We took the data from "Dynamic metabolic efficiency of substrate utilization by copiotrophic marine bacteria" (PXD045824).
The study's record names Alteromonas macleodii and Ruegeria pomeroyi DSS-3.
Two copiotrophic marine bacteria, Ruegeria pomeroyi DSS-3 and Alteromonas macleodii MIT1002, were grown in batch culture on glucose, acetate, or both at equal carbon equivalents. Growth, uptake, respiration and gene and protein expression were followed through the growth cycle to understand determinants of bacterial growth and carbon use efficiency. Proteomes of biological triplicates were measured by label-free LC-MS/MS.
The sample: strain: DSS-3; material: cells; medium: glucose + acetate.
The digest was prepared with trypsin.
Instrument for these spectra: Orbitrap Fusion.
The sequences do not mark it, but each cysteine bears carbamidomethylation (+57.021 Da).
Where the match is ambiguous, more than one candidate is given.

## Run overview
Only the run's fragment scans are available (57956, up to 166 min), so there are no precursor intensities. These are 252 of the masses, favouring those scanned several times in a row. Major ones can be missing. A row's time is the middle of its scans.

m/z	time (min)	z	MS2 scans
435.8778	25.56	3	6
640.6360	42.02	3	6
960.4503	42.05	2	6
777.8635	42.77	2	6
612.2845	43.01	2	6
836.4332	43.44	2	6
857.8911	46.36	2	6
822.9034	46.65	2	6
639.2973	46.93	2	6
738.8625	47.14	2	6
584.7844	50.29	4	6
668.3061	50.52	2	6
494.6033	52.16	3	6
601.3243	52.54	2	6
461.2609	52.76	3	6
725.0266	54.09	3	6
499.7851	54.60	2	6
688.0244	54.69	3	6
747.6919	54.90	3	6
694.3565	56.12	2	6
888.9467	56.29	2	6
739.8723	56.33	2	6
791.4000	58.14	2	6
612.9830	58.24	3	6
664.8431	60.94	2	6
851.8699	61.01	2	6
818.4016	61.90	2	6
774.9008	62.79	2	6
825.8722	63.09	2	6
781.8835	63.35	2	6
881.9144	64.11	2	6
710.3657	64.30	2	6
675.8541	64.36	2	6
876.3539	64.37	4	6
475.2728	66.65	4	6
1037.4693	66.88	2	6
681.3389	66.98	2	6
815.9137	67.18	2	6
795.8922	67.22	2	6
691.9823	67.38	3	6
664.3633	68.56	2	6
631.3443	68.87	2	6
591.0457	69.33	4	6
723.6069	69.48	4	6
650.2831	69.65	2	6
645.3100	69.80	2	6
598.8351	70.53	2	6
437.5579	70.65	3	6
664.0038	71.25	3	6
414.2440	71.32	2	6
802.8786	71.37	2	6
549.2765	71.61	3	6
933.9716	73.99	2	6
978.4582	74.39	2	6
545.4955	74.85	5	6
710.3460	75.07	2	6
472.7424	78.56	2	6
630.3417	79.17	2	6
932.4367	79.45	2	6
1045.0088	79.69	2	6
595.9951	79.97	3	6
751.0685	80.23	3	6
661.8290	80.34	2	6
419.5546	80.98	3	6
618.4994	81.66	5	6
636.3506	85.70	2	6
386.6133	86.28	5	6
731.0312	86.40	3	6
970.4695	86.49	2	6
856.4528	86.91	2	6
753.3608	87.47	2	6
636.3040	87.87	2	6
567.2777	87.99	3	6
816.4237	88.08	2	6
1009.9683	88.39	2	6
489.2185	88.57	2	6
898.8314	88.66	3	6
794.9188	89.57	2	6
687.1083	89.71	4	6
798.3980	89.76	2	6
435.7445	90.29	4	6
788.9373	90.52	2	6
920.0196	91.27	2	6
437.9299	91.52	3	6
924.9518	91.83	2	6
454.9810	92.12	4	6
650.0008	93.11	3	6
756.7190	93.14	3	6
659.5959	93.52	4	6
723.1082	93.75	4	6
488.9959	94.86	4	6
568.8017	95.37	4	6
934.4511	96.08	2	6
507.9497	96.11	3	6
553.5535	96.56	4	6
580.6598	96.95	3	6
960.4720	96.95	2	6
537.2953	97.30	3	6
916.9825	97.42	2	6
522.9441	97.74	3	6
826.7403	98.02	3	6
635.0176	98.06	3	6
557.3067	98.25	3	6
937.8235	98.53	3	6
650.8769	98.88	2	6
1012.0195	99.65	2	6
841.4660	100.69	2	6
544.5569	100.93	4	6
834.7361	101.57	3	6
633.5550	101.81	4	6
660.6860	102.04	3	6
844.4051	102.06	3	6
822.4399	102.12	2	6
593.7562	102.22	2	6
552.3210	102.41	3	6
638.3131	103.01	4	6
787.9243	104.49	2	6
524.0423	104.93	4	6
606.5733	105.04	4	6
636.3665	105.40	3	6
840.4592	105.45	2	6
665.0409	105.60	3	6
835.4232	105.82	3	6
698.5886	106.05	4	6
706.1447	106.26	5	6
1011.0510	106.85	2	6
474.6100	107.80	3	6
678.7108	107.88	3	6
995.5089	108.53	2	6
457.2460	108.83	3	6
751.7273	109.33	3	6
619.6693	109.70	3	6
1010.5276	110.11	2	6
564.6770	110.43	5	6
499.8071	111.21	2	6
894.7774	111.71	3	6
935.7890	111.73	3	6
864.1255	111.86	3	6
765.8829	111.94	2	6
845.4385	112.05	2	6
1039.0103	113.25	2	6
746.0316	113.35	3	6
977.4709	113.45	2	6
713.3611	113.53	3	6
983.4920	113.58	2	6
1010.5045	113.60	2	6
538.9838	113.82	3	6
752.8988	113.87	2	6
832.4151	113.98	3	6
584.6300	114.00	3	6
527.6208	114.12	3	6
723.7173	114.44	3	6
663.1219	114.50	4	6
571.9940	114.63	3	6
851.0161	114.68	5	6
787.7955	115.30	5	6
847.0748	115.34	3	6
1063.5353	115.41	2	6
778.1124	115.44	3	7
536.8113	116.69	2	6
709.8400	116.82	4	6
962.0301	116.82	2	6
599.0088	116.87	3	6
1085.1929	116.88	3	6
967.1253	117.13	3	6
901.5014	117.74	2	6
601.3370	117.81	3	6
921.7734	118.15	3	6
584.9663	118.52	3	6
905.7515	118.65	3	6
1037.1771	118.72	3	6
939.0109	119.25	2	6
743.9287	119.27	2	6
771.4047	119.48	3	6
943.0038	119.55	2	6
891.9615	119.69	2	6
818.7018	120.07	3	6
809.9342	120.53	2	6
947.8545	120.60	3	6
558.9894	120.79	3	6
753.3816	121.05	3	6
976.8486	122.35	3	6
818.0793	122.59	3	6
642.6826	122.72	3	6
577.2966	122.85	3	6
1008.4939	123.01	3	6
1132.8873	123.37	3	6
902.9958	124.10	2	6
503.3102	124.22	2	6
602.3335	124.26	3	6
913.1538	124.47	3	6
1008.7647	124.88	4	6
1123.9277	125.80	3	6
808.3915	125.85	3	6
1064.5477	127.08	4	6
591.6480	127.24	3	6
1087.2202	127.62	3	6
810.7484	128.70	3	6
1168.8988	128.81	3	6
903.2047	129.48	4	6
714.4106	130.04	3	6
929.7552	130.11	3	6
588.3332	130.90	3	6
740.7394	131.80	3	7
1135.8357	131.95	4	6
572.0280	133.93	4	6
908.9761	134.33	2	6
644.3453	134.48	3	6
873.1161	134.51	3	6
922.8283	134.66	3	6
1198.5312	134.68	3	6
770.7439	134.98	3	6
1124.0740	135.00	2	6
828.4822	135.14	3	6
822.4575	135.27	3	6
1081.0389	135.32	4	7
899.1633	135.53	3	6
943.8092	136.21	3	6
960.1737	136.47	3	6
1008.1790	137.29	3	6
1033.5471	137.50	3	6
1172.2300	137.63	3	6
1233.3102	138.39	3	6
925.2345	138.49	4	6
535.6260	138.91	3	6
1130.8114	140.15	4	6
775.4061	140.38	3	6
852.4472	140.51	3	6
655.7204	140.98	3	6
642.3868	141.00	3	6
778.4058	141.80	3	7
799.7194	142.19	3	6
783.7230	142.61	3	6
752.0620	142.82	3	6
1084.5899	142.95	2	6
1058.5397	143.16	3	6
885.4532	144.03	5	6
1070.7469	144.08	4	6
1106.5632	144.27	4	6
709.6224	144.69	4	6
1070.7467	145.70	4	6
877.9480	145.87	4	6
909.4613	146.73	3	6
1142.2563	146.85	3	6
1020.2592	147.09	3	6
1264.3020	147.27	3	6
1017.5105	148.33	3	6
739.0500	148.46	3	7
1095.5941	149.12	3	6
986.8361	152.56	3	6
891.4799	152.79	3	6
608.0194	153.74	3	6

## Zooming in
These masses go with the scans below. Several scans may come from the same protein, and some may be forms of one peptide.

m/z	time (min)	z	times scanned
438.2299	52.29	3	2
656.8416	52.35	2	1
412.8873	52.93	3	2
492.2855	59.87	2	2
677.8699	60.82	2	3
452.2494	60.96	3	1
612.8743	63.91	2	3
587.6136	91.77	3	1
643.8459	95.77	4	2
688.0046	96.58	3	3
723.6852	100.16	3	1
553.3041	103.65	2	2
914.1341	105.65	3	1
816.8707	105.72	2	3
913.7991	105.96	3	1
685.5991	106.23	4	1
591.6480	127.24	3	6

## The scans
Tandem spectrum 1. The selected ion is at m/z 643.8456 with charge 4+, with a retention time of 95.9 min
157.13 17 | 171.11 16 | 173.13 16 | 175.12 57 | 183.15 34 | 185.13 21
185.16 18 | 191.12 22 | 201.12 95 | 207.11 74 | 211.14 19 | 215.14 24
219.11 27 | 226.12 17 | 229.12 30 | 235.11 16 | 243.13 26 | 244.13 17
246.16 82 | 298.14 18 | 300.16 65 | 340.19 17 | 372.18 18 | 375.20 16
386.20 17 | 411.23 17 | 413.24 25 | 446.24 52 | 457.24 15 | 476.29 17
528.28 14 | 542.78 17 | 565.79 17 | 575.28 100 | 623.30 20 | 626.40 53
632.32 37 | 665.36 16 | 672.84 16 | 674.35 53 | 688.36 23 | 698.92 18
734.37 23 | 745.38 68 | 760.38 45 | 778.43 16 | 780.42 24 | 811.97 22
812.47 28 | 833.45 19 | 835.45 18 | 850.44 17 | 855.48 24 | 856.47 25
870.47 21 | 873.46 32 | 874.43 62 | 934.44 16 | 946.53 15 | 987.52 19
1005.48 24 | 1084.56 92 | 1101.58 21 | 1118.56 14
Proposed peptide: AYKLEEVAADKAAKPLEAVEAEAR
Match confidence: firm
From: Indole-3-glycerol phosphate synthase (trpC, Q5LRH7)
Peak annotations: 171.11 = int(VA) | 175.12 = y1 | 183.15 = int(PL-CO) | 201.12 = int(EV-CO) | 207.11 = a2 | 211.14 = int(PL) | 215.14 = int(LE-CO) | 229.12 = int(EV) | 235.11 = b2 | 243.13 = int(LE) | 244.13 = int(DK) | 246.16 = y2 | 300.16 = int(EVA) | 340.19 = int(PLE) | 372.18 = int(LEE) | 375.20 = y3 | 386.20 = int(AADK) | 413.24 = int(LEAV) | 446.24 = y4 | 476.29 = b4 | 542.78 = y10²⁺ | 575.28 = y5 | 674.35 = y6 | 734.37 = b6 | 745.38 = y7 | 833.45 = b7 | 870.47 = y17²⁺ | 874.43 = y8 | 1084.56 = y10

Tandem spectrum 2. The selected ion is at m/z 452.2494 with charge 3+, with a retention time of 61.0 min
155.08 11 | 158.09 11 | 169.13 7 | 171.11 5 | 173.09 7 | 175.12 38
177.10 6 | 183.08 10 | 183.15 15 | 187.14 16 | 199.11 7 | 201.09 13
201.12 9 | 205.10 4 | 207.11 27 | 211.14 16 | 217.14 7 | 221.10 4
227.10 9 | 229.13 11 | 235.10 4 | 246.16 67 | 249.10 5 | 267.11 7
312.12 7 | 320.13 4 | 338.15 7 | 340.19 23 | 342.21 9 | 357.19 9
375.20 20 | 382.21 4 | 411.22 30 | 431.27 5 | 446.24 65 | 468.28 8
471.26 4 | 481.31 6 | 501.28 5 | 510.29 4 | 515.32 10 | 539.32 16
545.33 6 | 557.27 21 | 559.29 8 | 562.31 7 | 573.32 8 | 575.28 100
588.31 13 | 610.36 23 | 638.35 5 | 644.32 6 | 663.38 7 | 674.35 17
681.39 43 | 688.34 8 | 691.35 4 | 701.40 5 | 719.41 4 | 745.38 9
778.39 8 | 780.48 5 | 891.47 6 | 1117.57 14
Against scan 1, the neutral mass is about 1217.63 Da lighter. Recurring here: that scan's y1, y2, y3, y4, y5, y6 and y7.
Proposed peptide: AAKPLEAVEAEAR
Match confidence: firm
From: Indole-3-glycerol phosphate synthase (trpC, Q5LRH7)
Peak annotations: 158.09 = y1-NH3 | 171.11 = int(AV) | 173.09 = int(EA-CO) | 175.12 = y1 | 183.08 = int(EA-H2O) | 183.15 = int(PL-CO) | 201.09 = int(EA) | 211.14 = int(PL) | 229.13 = y2-NH3 | 246.16 = y2 | 340.19 = int(PLE) | 357.19 = y3-H2O | 375.20 = y3 | 411.22 = int(PLEA) | 446.24 = y4 | 468.28 = int(KPLE) | 481.31 = b5 | 510.29 = int(PLEAV) | 557.27 = y5-H2O | 575.28 = y5 | 610.36 = b6 | 663.38 = b7-H2O | 674.35 = y6 | 681.39 = b7 | 745.38 = y7

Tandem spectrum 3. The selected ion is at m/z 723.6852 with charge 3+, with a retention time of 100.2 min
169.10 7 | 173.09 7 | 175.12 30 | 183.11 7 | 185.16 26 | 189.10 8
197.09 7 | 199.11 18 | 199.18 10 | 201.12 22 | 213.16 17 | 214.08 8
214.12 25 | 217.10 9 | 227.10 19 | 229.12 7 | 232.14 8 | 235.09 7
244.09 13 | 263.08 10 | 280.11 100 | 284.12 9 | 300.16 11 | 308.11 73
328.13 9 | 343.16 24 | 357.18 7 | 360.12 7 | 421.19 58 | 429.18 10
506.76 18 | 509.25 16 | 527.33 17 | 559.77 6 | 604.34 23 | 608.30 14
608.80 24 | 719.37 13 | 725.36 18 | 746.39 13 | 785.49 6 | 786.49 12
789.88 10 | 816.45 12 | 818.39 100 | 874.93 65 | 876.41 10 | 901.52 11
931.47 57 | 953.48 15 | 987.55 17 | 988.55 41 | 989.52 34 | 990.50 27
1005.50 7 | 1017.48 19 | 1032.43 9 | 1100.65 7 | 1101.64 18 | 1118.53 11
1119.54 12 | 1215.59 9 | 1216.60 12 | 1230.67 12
Proposed peptide: CFLIGESLMRQDDVTGATR
Match confidence: firm
From: Indole-3-glycerol phosphate synthase (trpC, Q5LRH7)
Peak annotations: 173.09 = int(AT) | 175.12 = y1 | 183.11 = int(SL-H2O) | 201.12 = int(SL) | 244.09 = int(QD) | 280.11 = a2 | 300.16 = int(IGE) | 308.11 = b2 | 421.19 = b3 | 559.77 = y10²⁺ | 604.34 = y6 | 719.37 = y7 | 725.36 = y13²⁺ | 789.88 = y14²⁺ | 818.39 = y15²⁺ | 874.93 = y16²⁺ | 931.47 = y17²⁺

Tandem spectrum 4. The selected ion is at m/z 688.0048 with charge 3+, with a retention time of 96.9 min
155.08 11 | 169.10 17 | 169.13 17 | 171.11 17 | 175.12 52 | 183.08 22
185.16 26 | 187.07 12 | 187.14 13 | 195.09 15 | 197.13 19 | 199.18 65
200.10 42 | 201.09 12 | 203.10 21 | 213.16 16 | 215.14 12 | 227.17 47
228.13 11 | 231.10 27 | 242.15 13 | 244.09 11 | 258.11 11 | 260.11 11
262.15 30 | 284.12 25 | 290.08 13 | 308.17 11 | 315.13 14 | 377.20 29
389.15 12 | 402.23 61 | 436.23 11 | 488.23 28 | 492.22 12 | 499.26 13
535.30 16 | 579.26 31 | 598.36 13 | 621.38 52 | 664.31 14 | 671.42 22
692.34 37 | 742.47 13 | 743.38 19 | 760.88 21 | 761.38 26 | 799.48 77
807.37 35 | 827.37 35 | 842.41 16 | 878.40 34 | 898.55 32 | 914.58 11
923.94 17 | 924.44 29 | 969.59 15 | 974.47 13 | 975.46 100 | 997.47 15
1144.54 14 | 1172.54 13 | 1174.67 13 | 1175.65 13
Proposed peptide: IIVCESGLNTPADLSDMAR
Match confidence: firm
From: Indole-3-glycerol phosphate synthase (trpC, Q5LRH7)
Peak annotations: 175.12 = y1 | 199.18 = a2 | 227.17 = b2 | 284.12 = int(PAD) | 377.20 = y3 | 389.15 = int(VCE) | 488.23 = y9²⁺ | 492.22 = y4 | 579.26 = y5 | 692.34 = y6 | 807.37 = y7 | 878.40 = y8 | 975.46 = y9 | 1172.54 = y11-H2O

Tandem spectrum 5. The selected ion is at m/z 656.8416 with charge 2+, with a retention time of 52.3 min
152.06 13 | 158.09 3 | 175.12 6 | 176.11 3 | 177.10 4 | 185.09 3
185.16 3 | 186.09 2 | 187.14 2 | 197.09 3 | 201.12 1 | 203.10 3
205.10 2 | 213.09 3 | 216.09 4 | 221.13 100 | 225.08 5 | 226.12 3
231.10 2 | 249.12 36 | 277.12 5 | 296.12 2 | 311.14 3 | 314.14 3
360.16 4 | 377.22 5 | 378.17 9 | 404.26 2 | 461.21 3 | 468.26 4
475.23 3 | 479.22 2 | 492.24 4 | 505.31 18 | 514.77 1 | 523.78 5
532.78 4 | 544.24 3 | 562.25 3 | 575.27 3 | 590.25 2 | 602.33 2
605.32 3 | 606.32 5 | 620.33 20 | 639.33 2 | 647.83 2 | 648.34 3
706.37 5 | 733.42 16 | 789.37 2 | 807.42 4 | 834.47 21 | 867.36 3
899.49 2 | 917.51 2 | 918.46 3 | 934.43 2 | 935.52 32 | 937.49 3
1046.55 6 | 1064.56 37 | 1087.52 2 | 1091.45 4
Proposed peptide: TFETTLDTTRK
Match confidence: firm
From: Indole-3-glycerol phosphate synthase (trpC, Q5LRH7)
Peak annotations: 185.09 = int(TT-H2O) | 203.10 = int(TT) | 213.09 = int(ET-H2O) | 221.13 = a2 | 231.10 = int(ET) | 249.12 = b2 | 277.12 = int(FE) | 360.16 = b3-H2O | 378.17 = b3 | 404.26 = y3 | 461.21 = b4-H2O | 468.26 = y8²⁺ | 479.22 = b4 | 505.31 = y4 | 523.78 = y9-H2O²⁺ | 532.78 = y9²⁺ | 562.25 = b5-H2O | 575.27 = b10-NH3²⁺ | 602.33 = y5-H2O | 606.32 = y10²⁺ | 620.33 = y5 | 647.83 = p-H2O²⁺ | 733.42 = y6 | 834.47 = y7 | 917.51 = y8-H2O | 935.52 = y8 | 1046.55 = y9-H2O | 1064.56 = y9

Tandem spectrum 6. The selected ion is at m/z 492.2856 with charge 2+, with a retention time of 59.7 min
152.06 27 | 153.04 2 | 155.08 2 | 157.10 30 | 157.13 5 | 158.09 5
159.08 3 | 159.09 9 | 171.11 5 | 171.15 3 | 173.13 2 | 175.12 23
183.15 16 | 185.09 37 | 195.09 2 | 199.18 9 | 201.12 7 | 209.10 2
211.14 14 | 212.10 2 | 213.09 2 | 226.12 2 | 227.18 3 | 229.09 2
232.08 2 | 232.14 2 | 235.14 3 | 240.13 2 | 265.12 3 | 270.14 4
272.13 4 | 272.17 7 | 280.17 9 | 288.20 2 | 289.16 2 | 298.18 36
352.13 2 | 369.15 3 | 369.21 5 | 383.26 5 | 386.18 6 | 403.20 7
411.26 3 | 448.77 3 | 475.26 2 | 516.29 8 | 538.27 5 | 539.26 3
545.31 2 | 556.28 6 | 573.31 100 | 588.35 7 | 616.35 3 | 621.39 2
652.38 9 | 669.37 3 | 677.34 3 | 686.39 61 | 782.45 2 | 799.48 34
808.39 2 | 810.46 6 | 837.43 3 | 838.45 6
Proposed peptide: SPLIGINNR
Match confidence: firm
From: Indole-3-glycerol phosphate synthase (trpC, Q5LRH7)
Peak annotations: 157.10 = a2 | 158.09 = y1-NH3 | 171.11 = int(IG) | 175.12 = y1 | 183.15 = int(PL-CO) | 185.09 = b2 | 199.18 = int(LI-CO) | 211.14 = int(PL) | 227.18 = int(LI) | 229.09 = int(NN) | 272.13 = y2-NH3 | 280.17 = b3-H2O | 289.16 = y2 | 298.18 = b3 | 383.26 = a4 | 386.18 = y3-NH3 | 403.20 = y3 | 411.26 = b4 | 448.77 = y8²⁺ | 516.29 = y4 | 556.28 = y5-NH3 | 573.31 = y5 | 686.39 = y6 | 782.45 = y7-NH3 | 799.48 = y7

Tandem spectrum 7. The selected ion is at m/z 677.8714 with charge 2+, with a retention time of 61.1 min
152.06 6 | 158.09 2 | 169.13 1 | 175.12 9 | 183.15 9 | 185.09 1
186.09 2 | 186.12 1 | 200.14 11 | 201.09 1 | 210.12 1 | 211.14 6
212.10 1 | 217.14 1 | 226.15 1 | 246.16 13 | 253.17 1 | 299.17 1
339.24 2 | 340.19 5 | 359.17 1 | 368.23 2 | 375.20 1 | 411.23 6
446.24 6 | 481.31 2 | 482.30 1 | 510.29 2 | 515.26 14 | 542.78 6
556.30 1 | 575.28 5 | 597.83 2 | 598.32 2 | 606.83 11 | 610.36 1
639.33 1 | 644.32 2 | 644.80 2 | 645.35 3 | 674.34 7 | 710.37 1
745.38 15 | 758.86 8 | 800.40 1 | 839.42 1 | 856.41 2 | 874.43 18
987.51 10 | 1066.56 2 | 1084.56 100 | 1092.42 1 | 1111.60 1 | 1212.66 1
The same neutral mass as scan 2, in a different charge state and at about the same time. Recurring here: that scan's b6, y1, y2, y3, y4, y5, y6 and y7.
Proposed peptide: AAKPLEAVEAEAR
Match confidence: firm
From: Indole-3-glycerol phosphate synthase (trpC, Q5LRH7)
Peak annotations: 158.09 = y1-NH3 | 175.12 = y1 | 183.15 = int(PL-CO) | 200.14 = int(AK) | 201.09 = int(EA) | 211.14 = int(PL) | 226.15 = int(KP) | 246.16 = y2 | 253.17 = b3-H2O | 339.24 = int(KPL) | 340.19 = int(PLE) | 368.23 = b4 | 375.20 = y3 | 411.23 = int(PLEA) | 446.24 = y4 | 481.31 = b5 | 510.29 = int(PLEAV) | 542.78 = y10²⁺ | 575.28 = y5 | 597.83 = y11-H2O²⁺ | 598.32 = y11-NH3²⁺ | 606.83 = y11²⁺ | 610.36 = b6 | 639.33 = int(PLEAVE) | 674.34 = y6 | 745.38 = y7 | 874.43 = y8 | 987.51 = y9 | 1066.56 = y10-H2O | 1084.56 = y10 | 1212.66 = y11

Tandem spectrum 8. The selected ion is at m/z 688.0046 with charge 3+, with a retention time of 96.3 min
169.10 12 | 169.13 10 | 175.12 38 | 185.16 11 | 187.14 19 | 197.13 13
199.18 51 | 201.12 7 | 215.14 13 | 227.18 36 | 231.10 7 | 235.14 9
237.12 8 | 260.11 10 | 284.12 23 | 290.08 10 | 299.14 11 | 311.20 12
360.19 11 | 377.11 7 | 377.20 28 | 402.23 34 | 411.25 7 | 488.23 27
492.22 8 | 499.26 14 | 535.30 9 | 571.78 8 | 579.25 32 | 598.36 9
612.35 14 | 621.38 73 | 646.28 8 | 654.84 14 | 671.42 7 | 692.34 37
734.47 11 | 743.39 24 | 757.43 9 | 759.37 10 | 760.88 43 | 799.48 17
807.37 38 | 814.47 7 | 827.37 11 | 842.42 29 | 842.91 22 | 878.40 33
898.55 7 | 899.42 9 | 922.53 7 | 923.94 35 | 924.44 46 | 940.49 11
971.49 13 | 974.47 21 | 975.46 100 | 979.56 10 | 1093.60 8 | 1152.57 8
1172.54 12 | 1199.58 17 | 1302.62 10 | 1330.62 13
Same precursor as scan 4. The peaks in common include scan 4's y3, y4, y5, y6, y7, y8, y9 and y9²⁺.
Proposed peptide: IIVCESGLNTPADLSDMAR
Match confidence: firm
From: Indole-3-glycerol phosphate synthase (trpC, Q5LRH7)
Peak annotations: 175.12 = y1 | 199.18 = a2 | 227.18 = b2 | 284.12 = int(PAD) | 377.11 = int(CES) | 377.20 = y3 | 488.23 = y9²⁺ | 492.22 = y4 | 579.25 = y5 | 692.34 = y6 | 759.37 = b7 | 807.37 = y7 | 878.40 = y8 | 975.46 = y9 | 1172.54 = y11-H2O

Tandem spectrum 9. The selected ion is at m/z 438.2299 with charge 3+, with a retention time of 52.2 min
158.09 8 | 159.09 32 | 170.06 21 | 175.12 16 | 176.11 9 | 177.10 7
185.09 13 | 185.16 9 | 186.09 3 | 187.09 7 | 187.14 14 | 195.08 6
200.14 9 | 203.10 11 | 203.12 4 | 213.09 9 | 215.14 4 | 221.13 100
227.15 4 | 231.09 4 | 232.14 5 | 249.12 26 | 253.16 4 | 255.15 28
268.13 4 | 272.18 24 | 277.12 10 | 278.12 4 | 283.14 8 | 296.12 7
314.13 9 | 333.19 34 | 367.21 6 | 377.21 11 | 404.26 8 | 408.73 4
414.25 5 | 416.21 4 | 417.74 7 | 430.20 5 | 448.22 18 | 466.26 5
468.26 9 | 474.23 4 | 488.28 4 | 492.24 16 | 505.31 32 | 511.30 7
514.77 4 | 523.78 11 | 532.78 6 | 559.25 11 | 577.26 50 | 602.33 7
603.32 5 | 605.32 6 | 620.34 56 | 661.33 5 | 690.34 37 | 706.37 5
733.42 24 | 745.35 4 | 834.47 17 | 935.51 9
The same neutral mass as scan 5, at another charge and at about the same time. The peaks in common include scan 5's y3, y4, y5, y6, y7, y8, y8²⁺ and y9²⁺.
Proposed peptide: TFETTLDTTRK
Match confidence: firm
From: Indole-3-glycerol phosphate synthase (trpC, Q5LRH7)
Peak annotations: 221.13 = a2 | 249.12 = b2 | 253.16 = y4²⁺ | 367.21 = y6²⁺ | 404.26 = y3 | 408.73 = y7-H2O²⁺ | 417.74 = y7²⁺ | 468.26 = y8²⁺ | 474.23 = int(DTTR) | 488.28 = y4-NH3 | 505.31 = y4 | 523.78 = y9-H2O²⁺ | 532.78 = y9²⁺ | 602.33 = y5-H2O | 603.32 = y5-NH3 | 620.34 = y5 | 733.42 = y6 | 834.47 = y7 | 935.51 = y8
Looks chimeric with: WLEDTGR/2 at m/z 438.71, with 175.12 = y1 | 232.14 = y2 | 333.19 = y3 | 448.22 = y4 | 577.26 = y5 | 690.34 = y6

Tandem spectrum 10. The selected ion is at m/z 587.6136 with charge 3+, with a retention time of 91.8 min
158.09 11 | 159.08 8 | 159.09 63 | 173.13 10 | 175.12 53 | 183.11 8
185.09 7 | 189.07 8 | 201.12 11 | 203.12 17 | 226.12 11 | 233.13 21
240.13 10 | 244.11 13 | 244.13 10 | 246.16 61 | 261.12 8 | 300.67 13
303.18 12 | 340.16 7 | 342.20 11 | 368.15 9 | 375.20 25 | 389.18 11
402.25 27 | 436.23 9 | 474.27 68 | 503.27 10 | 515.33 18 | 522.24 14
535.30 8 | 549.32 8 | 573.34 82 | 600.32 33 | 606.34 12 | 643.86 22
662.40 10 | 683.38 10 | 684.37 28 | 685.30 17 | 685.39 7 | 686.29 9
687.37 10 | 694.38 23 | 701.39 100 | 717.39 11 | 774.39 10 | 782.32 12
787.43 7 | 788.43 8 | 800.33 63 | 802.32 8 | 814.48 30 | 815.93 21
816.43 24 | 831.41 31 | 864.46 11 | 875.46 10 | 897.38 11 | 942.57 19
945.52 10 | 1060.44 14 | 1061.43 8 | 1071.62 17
Proposed peptide: KDFMYDPYQVVEAR
Match confidence: firm
From: Indole-3-glycerol phosphate synthase (trpC, Q5LRH7)
Peak annotations: 158.09 = y1-NH3 | 175.12 = y1 | 226.12 = b2-H2O | 233.13 = int(PY-CO) | 244.13 = b2 | 246.16 = y2 | 261.12 = int(PY) | 342.20 = y6-H2O²⁺ | 375.20 = y3 | 389.18 = int(PYQ) | 474.27 = y4 | 522.24 = b4 | 573.34 = y5 | 683.38 = y6-H2O | 684.37 = y6-NH3 | 685.30 = b5 | 701.39 = y6 | 782.32 = b6-H2O | 800.33 = b6 | 864.46 = y7 | 897.38 = b7 | 1060.44 = b8
Looks chimeric with: MGWTSQEKLDAIVQR/3 at m/z 587.97, with 189.07 = b2 | 303.18 = y2 | 402.25 = y3 | 515.33 = y4 | 814.48 = y7 | 942.57 = y8 | 1071.62 = y9

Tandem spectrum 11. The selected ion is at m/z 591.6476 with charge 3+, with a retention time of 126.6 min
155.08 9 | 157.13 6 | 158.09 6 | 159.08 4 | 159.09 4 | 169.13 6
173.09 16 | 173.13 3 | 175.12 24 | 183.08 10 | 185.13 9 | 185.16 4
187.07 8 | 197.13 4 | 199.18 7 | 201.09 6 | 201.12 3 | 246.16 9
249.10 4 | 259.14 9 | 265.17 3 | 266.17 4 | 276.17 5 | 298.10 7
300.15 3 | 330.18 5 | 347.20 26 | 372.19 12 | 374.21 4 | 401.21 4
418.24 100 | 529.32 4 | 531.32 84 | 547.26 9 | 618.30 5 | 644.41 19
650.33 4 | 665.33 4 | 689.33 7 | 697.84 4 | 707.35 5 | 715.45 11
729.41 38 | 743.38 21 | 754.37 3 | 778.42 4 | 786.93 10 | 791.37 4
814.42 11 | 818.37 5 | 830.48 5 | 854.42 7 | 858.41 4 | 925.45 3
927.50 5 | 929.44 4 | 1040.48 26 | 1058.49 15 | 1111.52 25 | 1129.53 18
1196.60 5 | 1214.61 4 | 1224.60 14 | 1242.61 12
Proposed peptide: EADPVRGFADALIAATR
Match confidence: firm
From: Indole-3-glycerol phosphate synthase (trpC, Q5LRH7)
Peak annotations: 157.13 = int(AL-CO) | 158.09 = y1-NH3 | 159.08 = int(AD-CO) | 169.13 = int(PV-CO) | 173.09 = a2 | 175.12 = y1 | 183.08 = b2-H2O | 185.13 = int(AL) | 187.07 = int(AD) | 197.13 = int(PV) | 201.09 = b2 | 259.14 = y2-NH3 | 266.17 = y5²⁺ | 276.17 = y2 | 298.10 = b3-H2O | 300.15 = int(DAL) | 330.18 = y3-NH3 | 347.20 = y3 | 401.21 = y4-NH3 | 418.24 = y4 | 531.32 = y5 | 644.41 = y6 | 650.33 = b6-H2O | 707.35 = b7-H2O | 715.45 = y7 | 729.41 = y14²⁺ | 786.93 = y15²⁺ | 830.48 = y8 | 854.42 = b8-H2O | 925.45 = b9-H2O | 1040.48 = b10-H2O | 1058.49 = b10 | 1111.52 = b11-H2O | 1129.53 = b11 | 1214.61 = a12 | 1224.60 = b12-H2O | 1242.61 = b12

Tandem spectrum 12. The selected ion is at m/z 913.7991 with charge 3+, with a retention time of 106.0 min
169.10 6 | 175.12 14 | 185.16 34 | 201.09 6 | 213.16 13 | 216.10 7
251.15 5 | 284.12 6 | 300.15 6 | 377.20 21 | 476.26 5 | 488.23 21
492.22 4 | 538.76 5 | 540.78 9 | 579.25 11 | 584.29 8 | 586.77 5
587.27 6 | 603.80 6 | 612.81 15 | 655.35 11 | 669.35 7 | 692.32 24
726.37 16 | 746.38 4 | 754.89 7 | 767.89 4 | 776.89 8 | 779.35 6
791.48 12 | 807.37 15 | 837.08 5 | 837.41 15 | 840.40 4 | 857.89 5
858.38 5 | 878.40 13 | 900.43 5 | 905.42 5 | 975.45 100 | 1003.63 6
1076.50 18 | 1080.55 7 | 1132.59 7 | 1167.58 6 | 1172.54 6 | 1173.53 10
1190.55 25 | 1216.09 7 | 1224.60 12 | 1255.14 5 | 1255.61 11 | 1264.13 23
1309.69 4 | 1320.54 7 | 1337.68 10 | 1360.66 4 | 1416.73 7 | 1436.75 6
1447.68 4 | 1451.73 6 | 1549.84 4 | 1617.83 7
Compared with scan 4, the neutral mass is about 677.38 Da heavier. Recurring here: scan 4's y1, y3, y4, y5, y7, y8, y9 and y9²⁺.
Proposed peptide: LVPPDRIIVCESGLNTPADLSDMAR
Match confidence: firm
From: Indole-3-glycerol phosphate synthase (trpC, Q5LRH7)
Peak annotations: 169.10 = int(PA) | 175.12 = y1 | 185.16 = a2 | 213.16 = b2 | 216.10 = int(NT) | 284.12 = int(PAD) | 300.15 = int(ADL) | 377.20 = y3 | 488.23 = y9²⁺ | 492.22 = y4 | 538.76 = y10²⁺ | 579.25 = y5 | 586.77 = y11-H2O²⁺ | 587.27 = y11-NH3²⁺ | 791.48 = b7 | 807.37 = y7 | 878.40 = y8 | 975.45 = y9 | 1003.63 = b9 | 1076.50 = y10 | 1172.54 = y11-H2O | 1173.53 = y11-NH3 | 1190.55 = y11 | 1255.61 = y23-NH3²⁺ | 1436.75 = b13 | 1447.68 = y14 | 1549.84 = b14

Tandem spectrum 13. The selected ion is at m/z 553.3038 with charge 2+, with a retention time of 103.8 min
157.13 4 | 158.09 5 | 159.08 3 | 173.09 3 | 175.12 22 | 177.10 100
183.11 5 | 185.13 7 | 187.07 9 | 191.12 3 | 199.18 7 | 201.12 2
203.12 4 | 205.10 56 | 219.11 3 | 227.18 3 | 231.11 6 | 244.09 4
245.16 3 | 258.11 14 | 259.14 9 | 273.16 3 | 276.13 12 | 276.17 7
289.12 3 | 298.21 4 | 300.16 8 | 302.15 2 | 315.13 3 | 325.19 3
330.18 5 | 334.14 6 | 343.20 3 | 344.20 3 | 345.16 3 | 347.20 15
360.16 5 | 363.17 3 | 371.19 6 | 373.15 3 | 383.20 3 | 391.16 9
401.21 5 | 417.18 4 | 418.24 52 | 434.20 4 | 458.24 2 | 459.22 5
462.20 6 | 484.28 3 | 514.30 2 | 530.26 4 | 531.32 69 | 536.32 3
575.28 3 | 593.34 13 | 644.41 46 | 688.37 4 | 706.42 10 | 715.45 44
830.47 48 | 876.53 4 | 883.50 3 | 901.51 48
Relative to scan 11, this peptide measures about 667.33 Da lighter. The peaks in common include that scan's y1, y2, y3, y4, y5, y6, y7 and y8. Shifted by that mass: that scan's b10 to 391.16 (b4 here), b11 to 462.20 (b5 here), b12 to 575.28 (b6 here).
Proposed peptide: GFADALIAATR
Match confidence: firm
From: Indole-3-glycerol phosphate synthase (trpC, Q5LRH7)
Peak annotations: 157.13 = int(AL-CO) | 158.09 = y1-NH3 | 159.08 = int(AD-CO) | 173.09 = int(AT) | 175.12 = y1 | 177.10 = a2 | 185.13 = int(AL) | 187.07 = int(AD) | 191.12 = int(FA-CO) | 199.18 = int(LI-CO) | 205.10 = b2 | 219.11 = int(FA) | 227.18 = int(LI) | 258.11 = int(ADA) | 259.14 = y2-NH3 | 276.13 = b3 | 276.17 = y2 | 298.21 = int(ALI) | 300.16 = int(DAL) | 330.18 = y3-NH3 | 334.14 = int(FAD) | 347.20 = y3 | 363.17 = a4 | 371.19 = int(ADAL) | 373.15 = b4-H2O | 391.16 = b4 | 401.21 = y4-NH3 | 418.24 = y4 | 434.20 = a5 | 462.20 = b5 | 514.30 = y5-NH3 | 531.32 = y5 | 575.28 = b6 | 644.41 = y6 | 688.37 = b7 | 715.45 = y7 | 830.47 = y8 | 883.50 = y9-H2O | 901.51 = y9

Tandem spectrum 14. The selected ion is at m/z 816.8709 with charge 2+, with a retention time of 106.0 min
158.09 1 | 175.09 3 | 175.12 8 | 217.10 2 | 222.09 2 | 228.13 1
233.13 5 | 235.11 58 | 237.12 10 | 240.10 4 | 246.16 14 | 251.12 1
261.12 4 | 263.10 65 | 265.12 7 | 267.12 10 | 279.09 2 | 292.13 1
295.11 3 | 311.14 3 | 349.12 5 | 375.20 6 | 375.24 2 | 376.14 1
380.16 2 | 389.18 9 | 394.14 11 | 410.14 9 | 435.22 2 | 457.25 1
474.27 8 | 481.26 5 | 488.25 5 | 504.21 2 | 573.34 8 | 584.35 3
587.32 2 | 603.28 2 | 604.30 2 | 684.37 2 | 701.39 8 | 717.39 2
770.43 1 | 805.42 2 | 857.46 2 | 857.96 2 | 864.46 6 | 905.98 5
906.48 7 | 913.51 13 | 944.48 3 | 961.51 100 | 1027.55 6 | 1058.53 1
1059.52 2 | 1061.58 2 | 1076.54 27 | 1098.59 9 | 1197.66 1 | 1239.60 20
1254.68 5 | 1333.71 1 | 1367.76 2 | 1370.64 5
Compared with scan 10, the neutral mass is about 128.09 Da lighter. Recurring here: scan 10's y1, y2, y3, y4, y5, y6 and y7. Shifted by that mass: that scan's b4 to 394.14 (b3 here).
Proposed peptide: DFMYDPYQVVEAR
Match confidence: firm
From: Indole-3-glycerol phosphate synthase (trpC, Q5LRH7)
Peak annotations: 158.09 = y1-NH3 | 175.12 = y1 | 228.13 = int(QV) | 233.13 = int(PY-CO) | 235.11 = a2 | 246.16 = y2 | 261.12 = int(PY) | 263.10 = b2 | 267.12 = int(MY-CO) | 292.13 = int(YQ) | 295.11 = int(MY) | 375.20 = y3 | 389.18 = int(PYQ) | 394.14 = b3 | 410.14 = int(MYD) | 474.27 = y4 | 481.26 = y8²⁺ | 488.25 = int(PYQV) | 504.21 = int(DPYQ) | 573.34 = y5 | 587.32 = int(PYQVV) | 684.37 = y6-NH3 | 701.39 = y6 | 864.46 = y7 | 944.48 = y8-NH3 | 961.51 = y8 | 1058.53 = y9-H2O | 1059.52 = y9-NH3 | 1076.54 = y9 | 1239.60 = y10 | 1370.64 = y11
Looks chimeric with: TYLGVANPVLNDLSR/2 at m/z 816.44, with 265.12 = b2 | 375.24 = y3 | 435.22 = b4 | 604.30 = y5 | 717.39 = y6 | 913.51 = y8 | 1027.55 = y9 | 1098.59 = y10 | 1197.66 = y11 | 1254.68 = y12 | 1367.76 = y13

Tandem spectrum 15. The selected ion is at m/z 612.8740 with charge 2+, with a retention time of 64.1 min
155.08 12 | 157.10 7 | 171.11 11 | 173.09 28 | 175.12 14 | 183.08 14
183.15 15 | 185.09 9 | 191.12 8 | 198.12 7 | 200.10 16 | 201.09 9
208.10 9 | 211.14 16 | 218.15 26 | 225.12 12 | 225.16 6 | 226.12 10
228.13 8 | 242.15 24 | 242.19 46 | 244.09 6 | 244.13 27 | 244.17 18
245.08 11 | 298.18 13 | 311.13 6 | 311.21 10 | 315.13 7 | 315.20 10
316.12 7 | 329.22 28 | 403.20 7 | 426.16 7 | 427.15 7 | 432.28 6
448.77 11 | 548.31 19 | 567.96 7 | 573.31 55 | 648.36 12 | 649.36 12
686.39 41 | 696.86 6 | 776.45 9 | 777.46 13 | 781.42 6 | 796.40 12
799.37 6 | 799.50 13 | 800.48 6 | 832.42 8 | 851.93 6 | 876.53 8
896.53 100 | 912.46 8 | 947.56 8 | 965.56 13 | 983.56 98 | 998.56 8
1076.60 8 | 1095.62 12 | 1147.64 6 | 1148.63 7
Against scan 6, this peptide measures about 241.18 Da heavier. The peaks in common include that scan's y1, y3, y5, y6 and y8²⁺.
Proposed peptide: LKSPLIGINNR
Match confidence: firm
From: Indole-3-glycerol phosphate synthase (trpC, Q5LRH7)
Peak annotations: 157.10 = int(SP-CO) | 171.11 = int(IG) | 175.12 = y1 | 183.15 = int(PL-CO) | 185.09 = int(SP) | 211.14 = int(PL) | 225.16 = b2-NH3 | 228.13 = int(IN) | 242.19 = b2 | 298.18 = int(SPL) | 311.21 = b3-H2O | 329.22 = b3 | 403.20 = y3 | 448.77 = y8²⁺ | 573.31 = y5 | 686.39 = y6 | 896.53 = y8 | 965.56 = y9-H2O | 983.56 = y9

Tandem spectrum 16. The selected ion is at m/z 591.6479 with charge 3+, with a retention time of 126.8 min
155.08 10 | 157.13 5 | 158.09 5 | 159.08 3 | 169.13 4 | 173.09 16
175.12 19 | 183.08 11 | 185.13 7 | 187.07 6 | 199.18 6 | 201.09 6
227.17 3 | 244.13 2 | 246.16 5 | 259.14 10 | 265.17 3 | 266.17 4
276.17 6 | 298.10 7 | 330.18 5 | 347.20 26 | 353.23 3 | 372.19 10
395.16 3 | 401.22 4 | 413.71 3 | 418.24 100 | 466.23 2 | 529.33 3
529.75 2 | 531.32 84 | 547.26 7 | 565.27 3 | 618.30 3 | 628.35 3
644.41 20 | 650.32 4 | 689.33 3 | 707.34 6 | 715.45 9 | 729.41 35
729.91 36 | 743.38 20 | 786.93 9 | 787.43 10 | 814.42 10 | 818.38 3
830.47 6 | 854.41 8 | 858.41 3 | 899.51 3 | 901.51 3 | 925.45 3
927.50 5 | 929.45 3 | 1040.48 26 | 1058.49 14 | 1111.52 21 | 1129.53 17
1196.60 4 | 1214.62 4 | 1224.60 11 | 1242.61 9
The same precursor as scan 11 and at about the same time. Shared peaks include scan 11's y4, y5, y5²⁺, y6, y7, y8, y14²⁺ and y15²⁺.
Proposed peptide: EADPVRGFADALIAATR
Match confidence: firm
From: Indole-3-glycerol phosphate synthase (trpC, Q5LRH7)
Peak annotations: 157.13 = int(AL-CO) | 158.09 = y1-NH3 | 159.08 = int(AD-CO) | 173.09 = a2 | 175.12 = y1 | 183.08 = b2-H2O | 185.13 = int(AL) | 187.07 = int(AD) | 199.18 = int(LI-CO) | 201.09 = b2 | 227.17 = int(LI) | 244.13 = int(AAT) | 259.14 = y2-NH3 | 266.17 = y5²⁺ | 276.17 = y2 | 298.10 = b3-H2O | 330.18 = y3-NH3 | 347.20 = y3 | 353.23 = int(PVR) | 395.16 = b4-H2O | 401.22 = y4-NH3 | 418.24 = y4 | 529.75 = b10²⁺ | 531.32 = y5 | 565.27 = b11²⁺ | 628.35 = int(PVRGFA) | 644.41 = y6 | 650.32 = b6-H2O | 707.34 = b7-H2O | 715.45 = y7 | 729.41 = y14²⁺ | 729.91 = y14²⁺ isotope | 786.93 = y15²⁺ | 787.43 = y15²⁺ isotope | 830.47 = y8 | 854.41 = b8-H2O | 901.51 = y9 | 925.45 = b9-H2O | 1040.48 = b10-H2O | 1058.49 = b10 | 1111.52 = b11-H2O | 1129.53 = b11 | 1214.62 = a12 | 1224.60 = b12-H2O | 1242.61 = b12

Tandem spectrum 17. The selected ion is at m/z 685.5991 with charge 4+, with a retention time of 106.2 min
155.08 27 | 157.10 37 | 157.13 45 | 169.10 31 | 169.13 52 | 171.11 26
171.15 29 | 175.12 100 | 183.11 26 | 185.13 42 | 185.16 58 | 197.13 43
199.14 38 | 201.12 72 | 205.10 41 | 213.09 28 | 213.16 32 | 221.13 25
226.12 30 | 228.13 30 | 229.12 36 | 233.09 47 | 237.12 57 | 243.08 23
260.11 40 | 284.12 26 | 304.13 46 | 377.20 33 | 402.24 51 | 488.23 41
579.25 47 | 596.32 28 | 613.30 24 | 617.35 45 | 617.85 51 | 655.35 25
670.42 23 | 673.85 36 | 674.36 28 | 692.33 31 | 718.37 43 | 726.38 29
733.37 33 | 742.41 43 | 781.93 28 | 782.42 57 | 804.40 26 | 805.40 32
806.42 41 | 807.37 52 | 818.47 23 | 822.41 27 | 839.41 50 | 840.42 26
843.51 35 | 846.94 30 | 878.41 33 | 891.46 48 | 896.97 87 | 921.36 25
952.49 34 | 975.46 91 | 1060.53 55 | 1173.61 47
Same neutral mass as scan 12, at another charge and at about the same time. Recurring here: scan 12's b2, y1, y3, y5, y7, y8, y9 and y9²⁺.
Proposed peptide: LVPPDRIIVCESGLNTPADLSDMAR
Match confidence: good
From: Indole-3-glycerol phosphate synthase (trpC, Q5LRH7)
Peak annotations: 175.12 = y1 | 185.16 = a2 | 213.16 = b2 | 377.20 = y3 | 488.23 = y9²⁺ | 579.25 = y5 | 807.37 = y7 | 878.41 = y8 | 975.46 = y9

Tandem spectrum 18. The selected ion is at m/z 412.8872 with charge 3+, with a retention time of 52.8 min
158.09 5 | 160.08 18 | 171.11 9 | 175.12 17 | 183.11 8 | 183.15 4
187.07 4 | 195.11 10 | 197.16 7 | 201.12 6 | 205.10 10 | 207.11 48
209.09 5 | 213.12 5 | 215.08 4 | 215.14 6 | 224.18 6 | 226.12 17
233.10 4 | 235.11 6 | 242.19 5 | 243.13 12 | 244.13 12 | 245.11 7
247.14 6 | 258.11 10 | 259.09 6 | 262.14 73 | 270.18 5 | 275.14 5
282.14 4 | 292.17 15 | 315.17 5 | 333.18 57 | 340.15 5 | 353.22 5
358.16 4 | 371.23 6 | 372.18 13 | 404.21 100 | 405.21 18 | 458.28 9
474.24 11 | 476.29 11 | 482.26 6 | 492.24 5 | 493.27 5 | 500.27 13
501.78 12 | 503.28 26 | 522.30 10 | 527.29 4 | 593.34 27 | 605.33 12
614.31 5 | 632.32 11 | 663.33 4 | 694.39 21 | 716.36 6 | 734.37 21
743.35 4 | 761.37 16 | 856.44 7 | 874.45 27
Against scan 1, this peptide measures about 1335.71 Da lighter. Recurring here: scan 1's b2, b4 and b6.
Proposed peptide: AYKLEEVAADK
Match confidence: firm
From: Indole-3-glycerol phosphate synthase (trpC, Q5LRH7)
Peak annotations: 171.11 = int(VA) | 187.07 = int(AD) | 207.11 = a2 | 215.14 = int(LE-CO) | 235.11 = b2 | 242.19 = int(KL) | 243.13 = int(LE) | 244.13 = y2-H2O | 245.11 = y2-NH3 | 258.11 = int(AAD) | 259.09 = int(EE) | 262.14 = y2 | 292.17 = int(YK) | 315.17 = y3-H2O | 333.18 = y3 | 340.15 = int(EEV-H2O) | 353.22 = int(KLE-H2O) | 358.16 = int(EEV) | 371.23 = int(KLE) | 372.18 = int(LEE) | 404.21 = y4 | 458.28 = b4-H2O | 476.29 = b4 | 493.27 = y9-NH3²⁺ | 500.27 = int(KLEE) | 501.78 = y9²⁺ | 503.28 = y5 | 605.33 = b5 | 614.31 = y6-H2O | 632.32 = y6 | 716.36 = b6-H2O | 734.37 = b6 | 743.35 = y7-H2O | 761.37 = y7 | 856.44 = y8-H2O | 874.45 = y8

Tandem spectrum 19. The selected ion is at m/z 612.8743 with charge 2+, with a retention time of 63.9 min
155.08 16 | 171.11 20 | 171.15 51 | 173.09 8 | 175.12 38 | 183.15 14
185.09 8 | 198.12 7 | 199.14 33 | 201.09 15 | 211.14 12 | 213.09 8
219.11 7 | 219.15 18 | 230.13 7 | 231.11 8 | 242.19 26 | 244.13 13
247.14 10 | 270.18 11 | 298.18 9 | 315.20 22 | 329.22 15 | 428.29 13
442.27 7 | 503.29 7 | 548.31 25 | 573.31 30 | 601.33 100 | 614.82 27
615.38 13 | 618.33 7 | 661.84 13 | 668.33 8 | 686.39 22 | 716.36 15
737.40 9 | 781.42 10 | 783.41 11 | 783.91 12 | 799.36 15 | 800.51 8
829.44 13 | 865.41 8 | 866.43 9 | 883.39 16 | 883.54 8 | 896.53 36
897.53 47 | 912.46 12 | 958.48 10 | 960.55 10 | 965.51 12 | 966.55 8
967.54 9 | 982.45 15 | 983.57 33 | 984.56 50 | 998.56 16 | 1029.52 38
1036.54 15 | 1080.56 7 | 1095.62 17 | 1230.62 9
Same precursor as scan 15 and at about the same time. Shared peaks include that scan's b2, b3, y1, y5, y6, y8 and y9.
Proposed peptide: LKSPLIGINNR
Match confidence: firm
From: Indole-3-glycerol phosphate synthase (trpC, Q5LRH7)
Peak annotations: 175.12 = y1 | 242.19 = b2 | 270.18 = b5²⁺ | 329.22 = b3 | 573.31 = y5 | 686.39 = y6 | 896.53 = y8 | 983.57 = y9

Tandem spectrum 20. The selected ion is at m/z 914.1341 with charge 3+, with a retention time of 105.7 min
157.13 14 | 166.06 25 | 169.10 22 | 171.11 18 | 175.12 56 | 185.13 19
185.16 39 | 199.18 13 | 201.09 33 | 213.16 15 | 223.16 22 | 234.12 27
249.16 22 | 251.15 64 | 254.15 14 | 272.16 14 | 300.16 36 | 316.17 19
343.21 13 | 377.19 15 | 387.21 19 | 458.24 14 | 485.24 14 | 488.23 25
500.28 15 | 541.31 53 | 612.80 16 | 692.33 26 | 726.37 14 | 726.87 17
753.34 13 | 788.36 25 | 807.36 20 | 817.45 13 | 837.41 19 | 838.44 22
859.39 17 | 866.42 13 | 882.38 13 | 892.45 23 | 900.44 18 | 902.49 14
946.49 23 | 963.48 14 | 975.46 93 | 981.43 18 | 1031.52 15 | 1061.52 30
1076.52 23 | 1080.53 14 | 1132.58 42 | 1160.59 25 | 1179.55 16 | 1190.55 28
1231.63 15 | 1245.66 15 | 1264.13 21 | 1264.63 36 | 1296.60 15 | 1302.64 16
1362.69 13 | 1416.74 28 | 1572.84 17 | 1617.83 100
Proposed peptide: LVPPDRIIVCESGLNTPADLSDMAR as its M+1 isotope
Match confidence: good
From: Indole-3-glycerol phosphate synthase (trpC, Q5LRH7)
Peak annotations: 175.12 = y1 | 185.16 = a2 | 213.16 = b2 | 300.16 = int(ADL) | 377.19 = y3 | 488.23 = y9²⁺ | 692.33 = y6 | 807.36 = y7 | 975.46 = y9 | 1076.52 = y10 | 1190.55 = y11 | 1264.13 = y23²⁺ | 1264.63 = y23²⁺ isotope | 1362.69 = b12-NH3

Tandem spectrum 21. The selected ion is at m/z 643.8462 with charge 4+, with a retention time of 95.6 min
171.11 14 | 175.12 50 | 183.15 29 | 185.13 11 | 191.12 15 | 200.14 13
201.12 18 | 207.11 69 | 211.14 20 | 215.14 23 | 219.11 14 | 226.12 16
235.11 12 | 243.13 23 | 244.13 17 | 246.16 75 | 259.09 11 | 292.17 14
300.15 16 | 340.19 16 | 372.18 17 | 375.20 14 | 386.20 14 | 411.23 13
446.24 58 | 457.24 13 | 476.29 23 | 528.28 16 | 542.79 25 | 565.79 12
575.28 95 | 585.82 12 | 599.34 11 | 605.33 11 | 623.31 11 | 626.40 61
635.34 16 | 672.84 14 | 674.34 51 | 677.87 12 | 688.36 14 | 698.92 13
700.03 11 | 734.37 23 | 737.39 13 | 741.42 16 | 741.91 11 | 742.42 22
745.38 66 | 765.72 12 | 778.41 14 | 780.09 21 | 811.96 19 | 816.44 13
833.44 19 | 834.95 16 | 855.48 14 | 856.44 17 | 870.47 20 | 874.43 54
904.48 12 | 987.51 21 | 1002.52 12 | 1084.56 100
The same precursor as scan 1 and at about the same time. Recurring here: that scan's y4, y5, y6, y7, y8, y10, y10²⁺ and y17²⁺.
Proposed peptide: AYKLEEVAADKAAKPLEAVEAEAR
Match confidence: firm
From: Indole-3-glycerol phosphate synthase (trpC, Q5LRH7)
Peak annotations: 171.11 = int(VA) | 175.12 = y1 | 183.15 = int(PL-CO) | 200.14 = int(KA) | 207.11 = a2 | 211.14 = int(PL) | 215.14 = int(LE-CO) | 235.11 = b2 | 243.13 = int(LE) | 244.13 = int(DK) | 246.16 = y2 | 259.09 = int(EE) | 292.17 = int(YK) | 300.15 = int(EVA) | 340.19 = int(PLE) | 372.18 = int(LEE) | 375.20 = y3 | 386.20 = int(AADK) | 446.24 = y4 | 476.29 = b4 | 542.79 = y10²⁺ | 575.28 = y5 | 605.33 = b5 | 674.34 = y6 | 677.87 = y13²⁺ | 734.37 = b6 | 737.39 = y21³⁺ | 741.91 = y14²⁺ | 745.38 = y7 | 780.09 = y22³⁺ | 833.44 = b7 | 834.95 = y16²⁺ | 870.47 = y17²⁺ | 874.43 = y8 | 904.48 = b8 | 987.51 = y9 | 1084.56 = y10

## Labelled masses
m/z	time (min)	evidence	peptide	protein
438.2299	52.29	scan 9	TFETTLDTTRK	trpC
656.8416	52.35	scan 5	TFETTLDTTRK	trpC
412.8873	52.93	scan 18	AYKLEEVAADK	trpC
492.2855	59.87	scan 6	SPLIGINNR	trpC
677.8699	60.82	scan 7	AAKPLEAVEAEAR	trpC
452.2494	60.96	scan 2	AAKPLEAVEAEAR	trpC
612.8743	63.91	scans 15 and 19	LKSPLIGINNR	trpC
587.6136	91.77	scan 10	KDFMYDPYQVVEAR	trpC
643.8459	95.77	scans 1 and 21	AYKLEEVAADKAAKPLEAVEAEAR	trpC
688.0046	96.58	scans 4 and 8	IIVCESGLNTPADLSDMAR	trpC
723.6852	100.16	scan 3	CFLIGESLMRQDDVTGATR	trpC
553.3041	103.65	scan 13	GFADALIAATR	trpC
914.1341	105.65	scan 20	LVPPDRIIVCESGLNTPADLSDMAR as its M+1 isotope	trpC
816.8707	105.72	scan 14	DFMYDPYQVVEAR	trpC
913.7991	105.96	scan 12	LVPPDRIIVCESGLNTPADLSDMAR	trpC
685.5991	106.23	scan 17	LVPPDRIIVCESGLNTPADLSDMAR	trpC
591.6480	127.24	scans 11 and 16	EADPVRGFADALIAATR	trpC

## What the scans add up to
- Scans 1, 2, 3, 4, 5, 6, 7, 8, 9, 10, 11, 12, 13, 14, 15, 16, 17, 18, 19, 20 and 21: 13 peptides of Indole-3-glycerol phosphate synthase (trpC, Q5LRH7). These scans cover residues 11-51, 121-134, 183-193, 197-207, 211-235 and 240-258 of its 270 residues.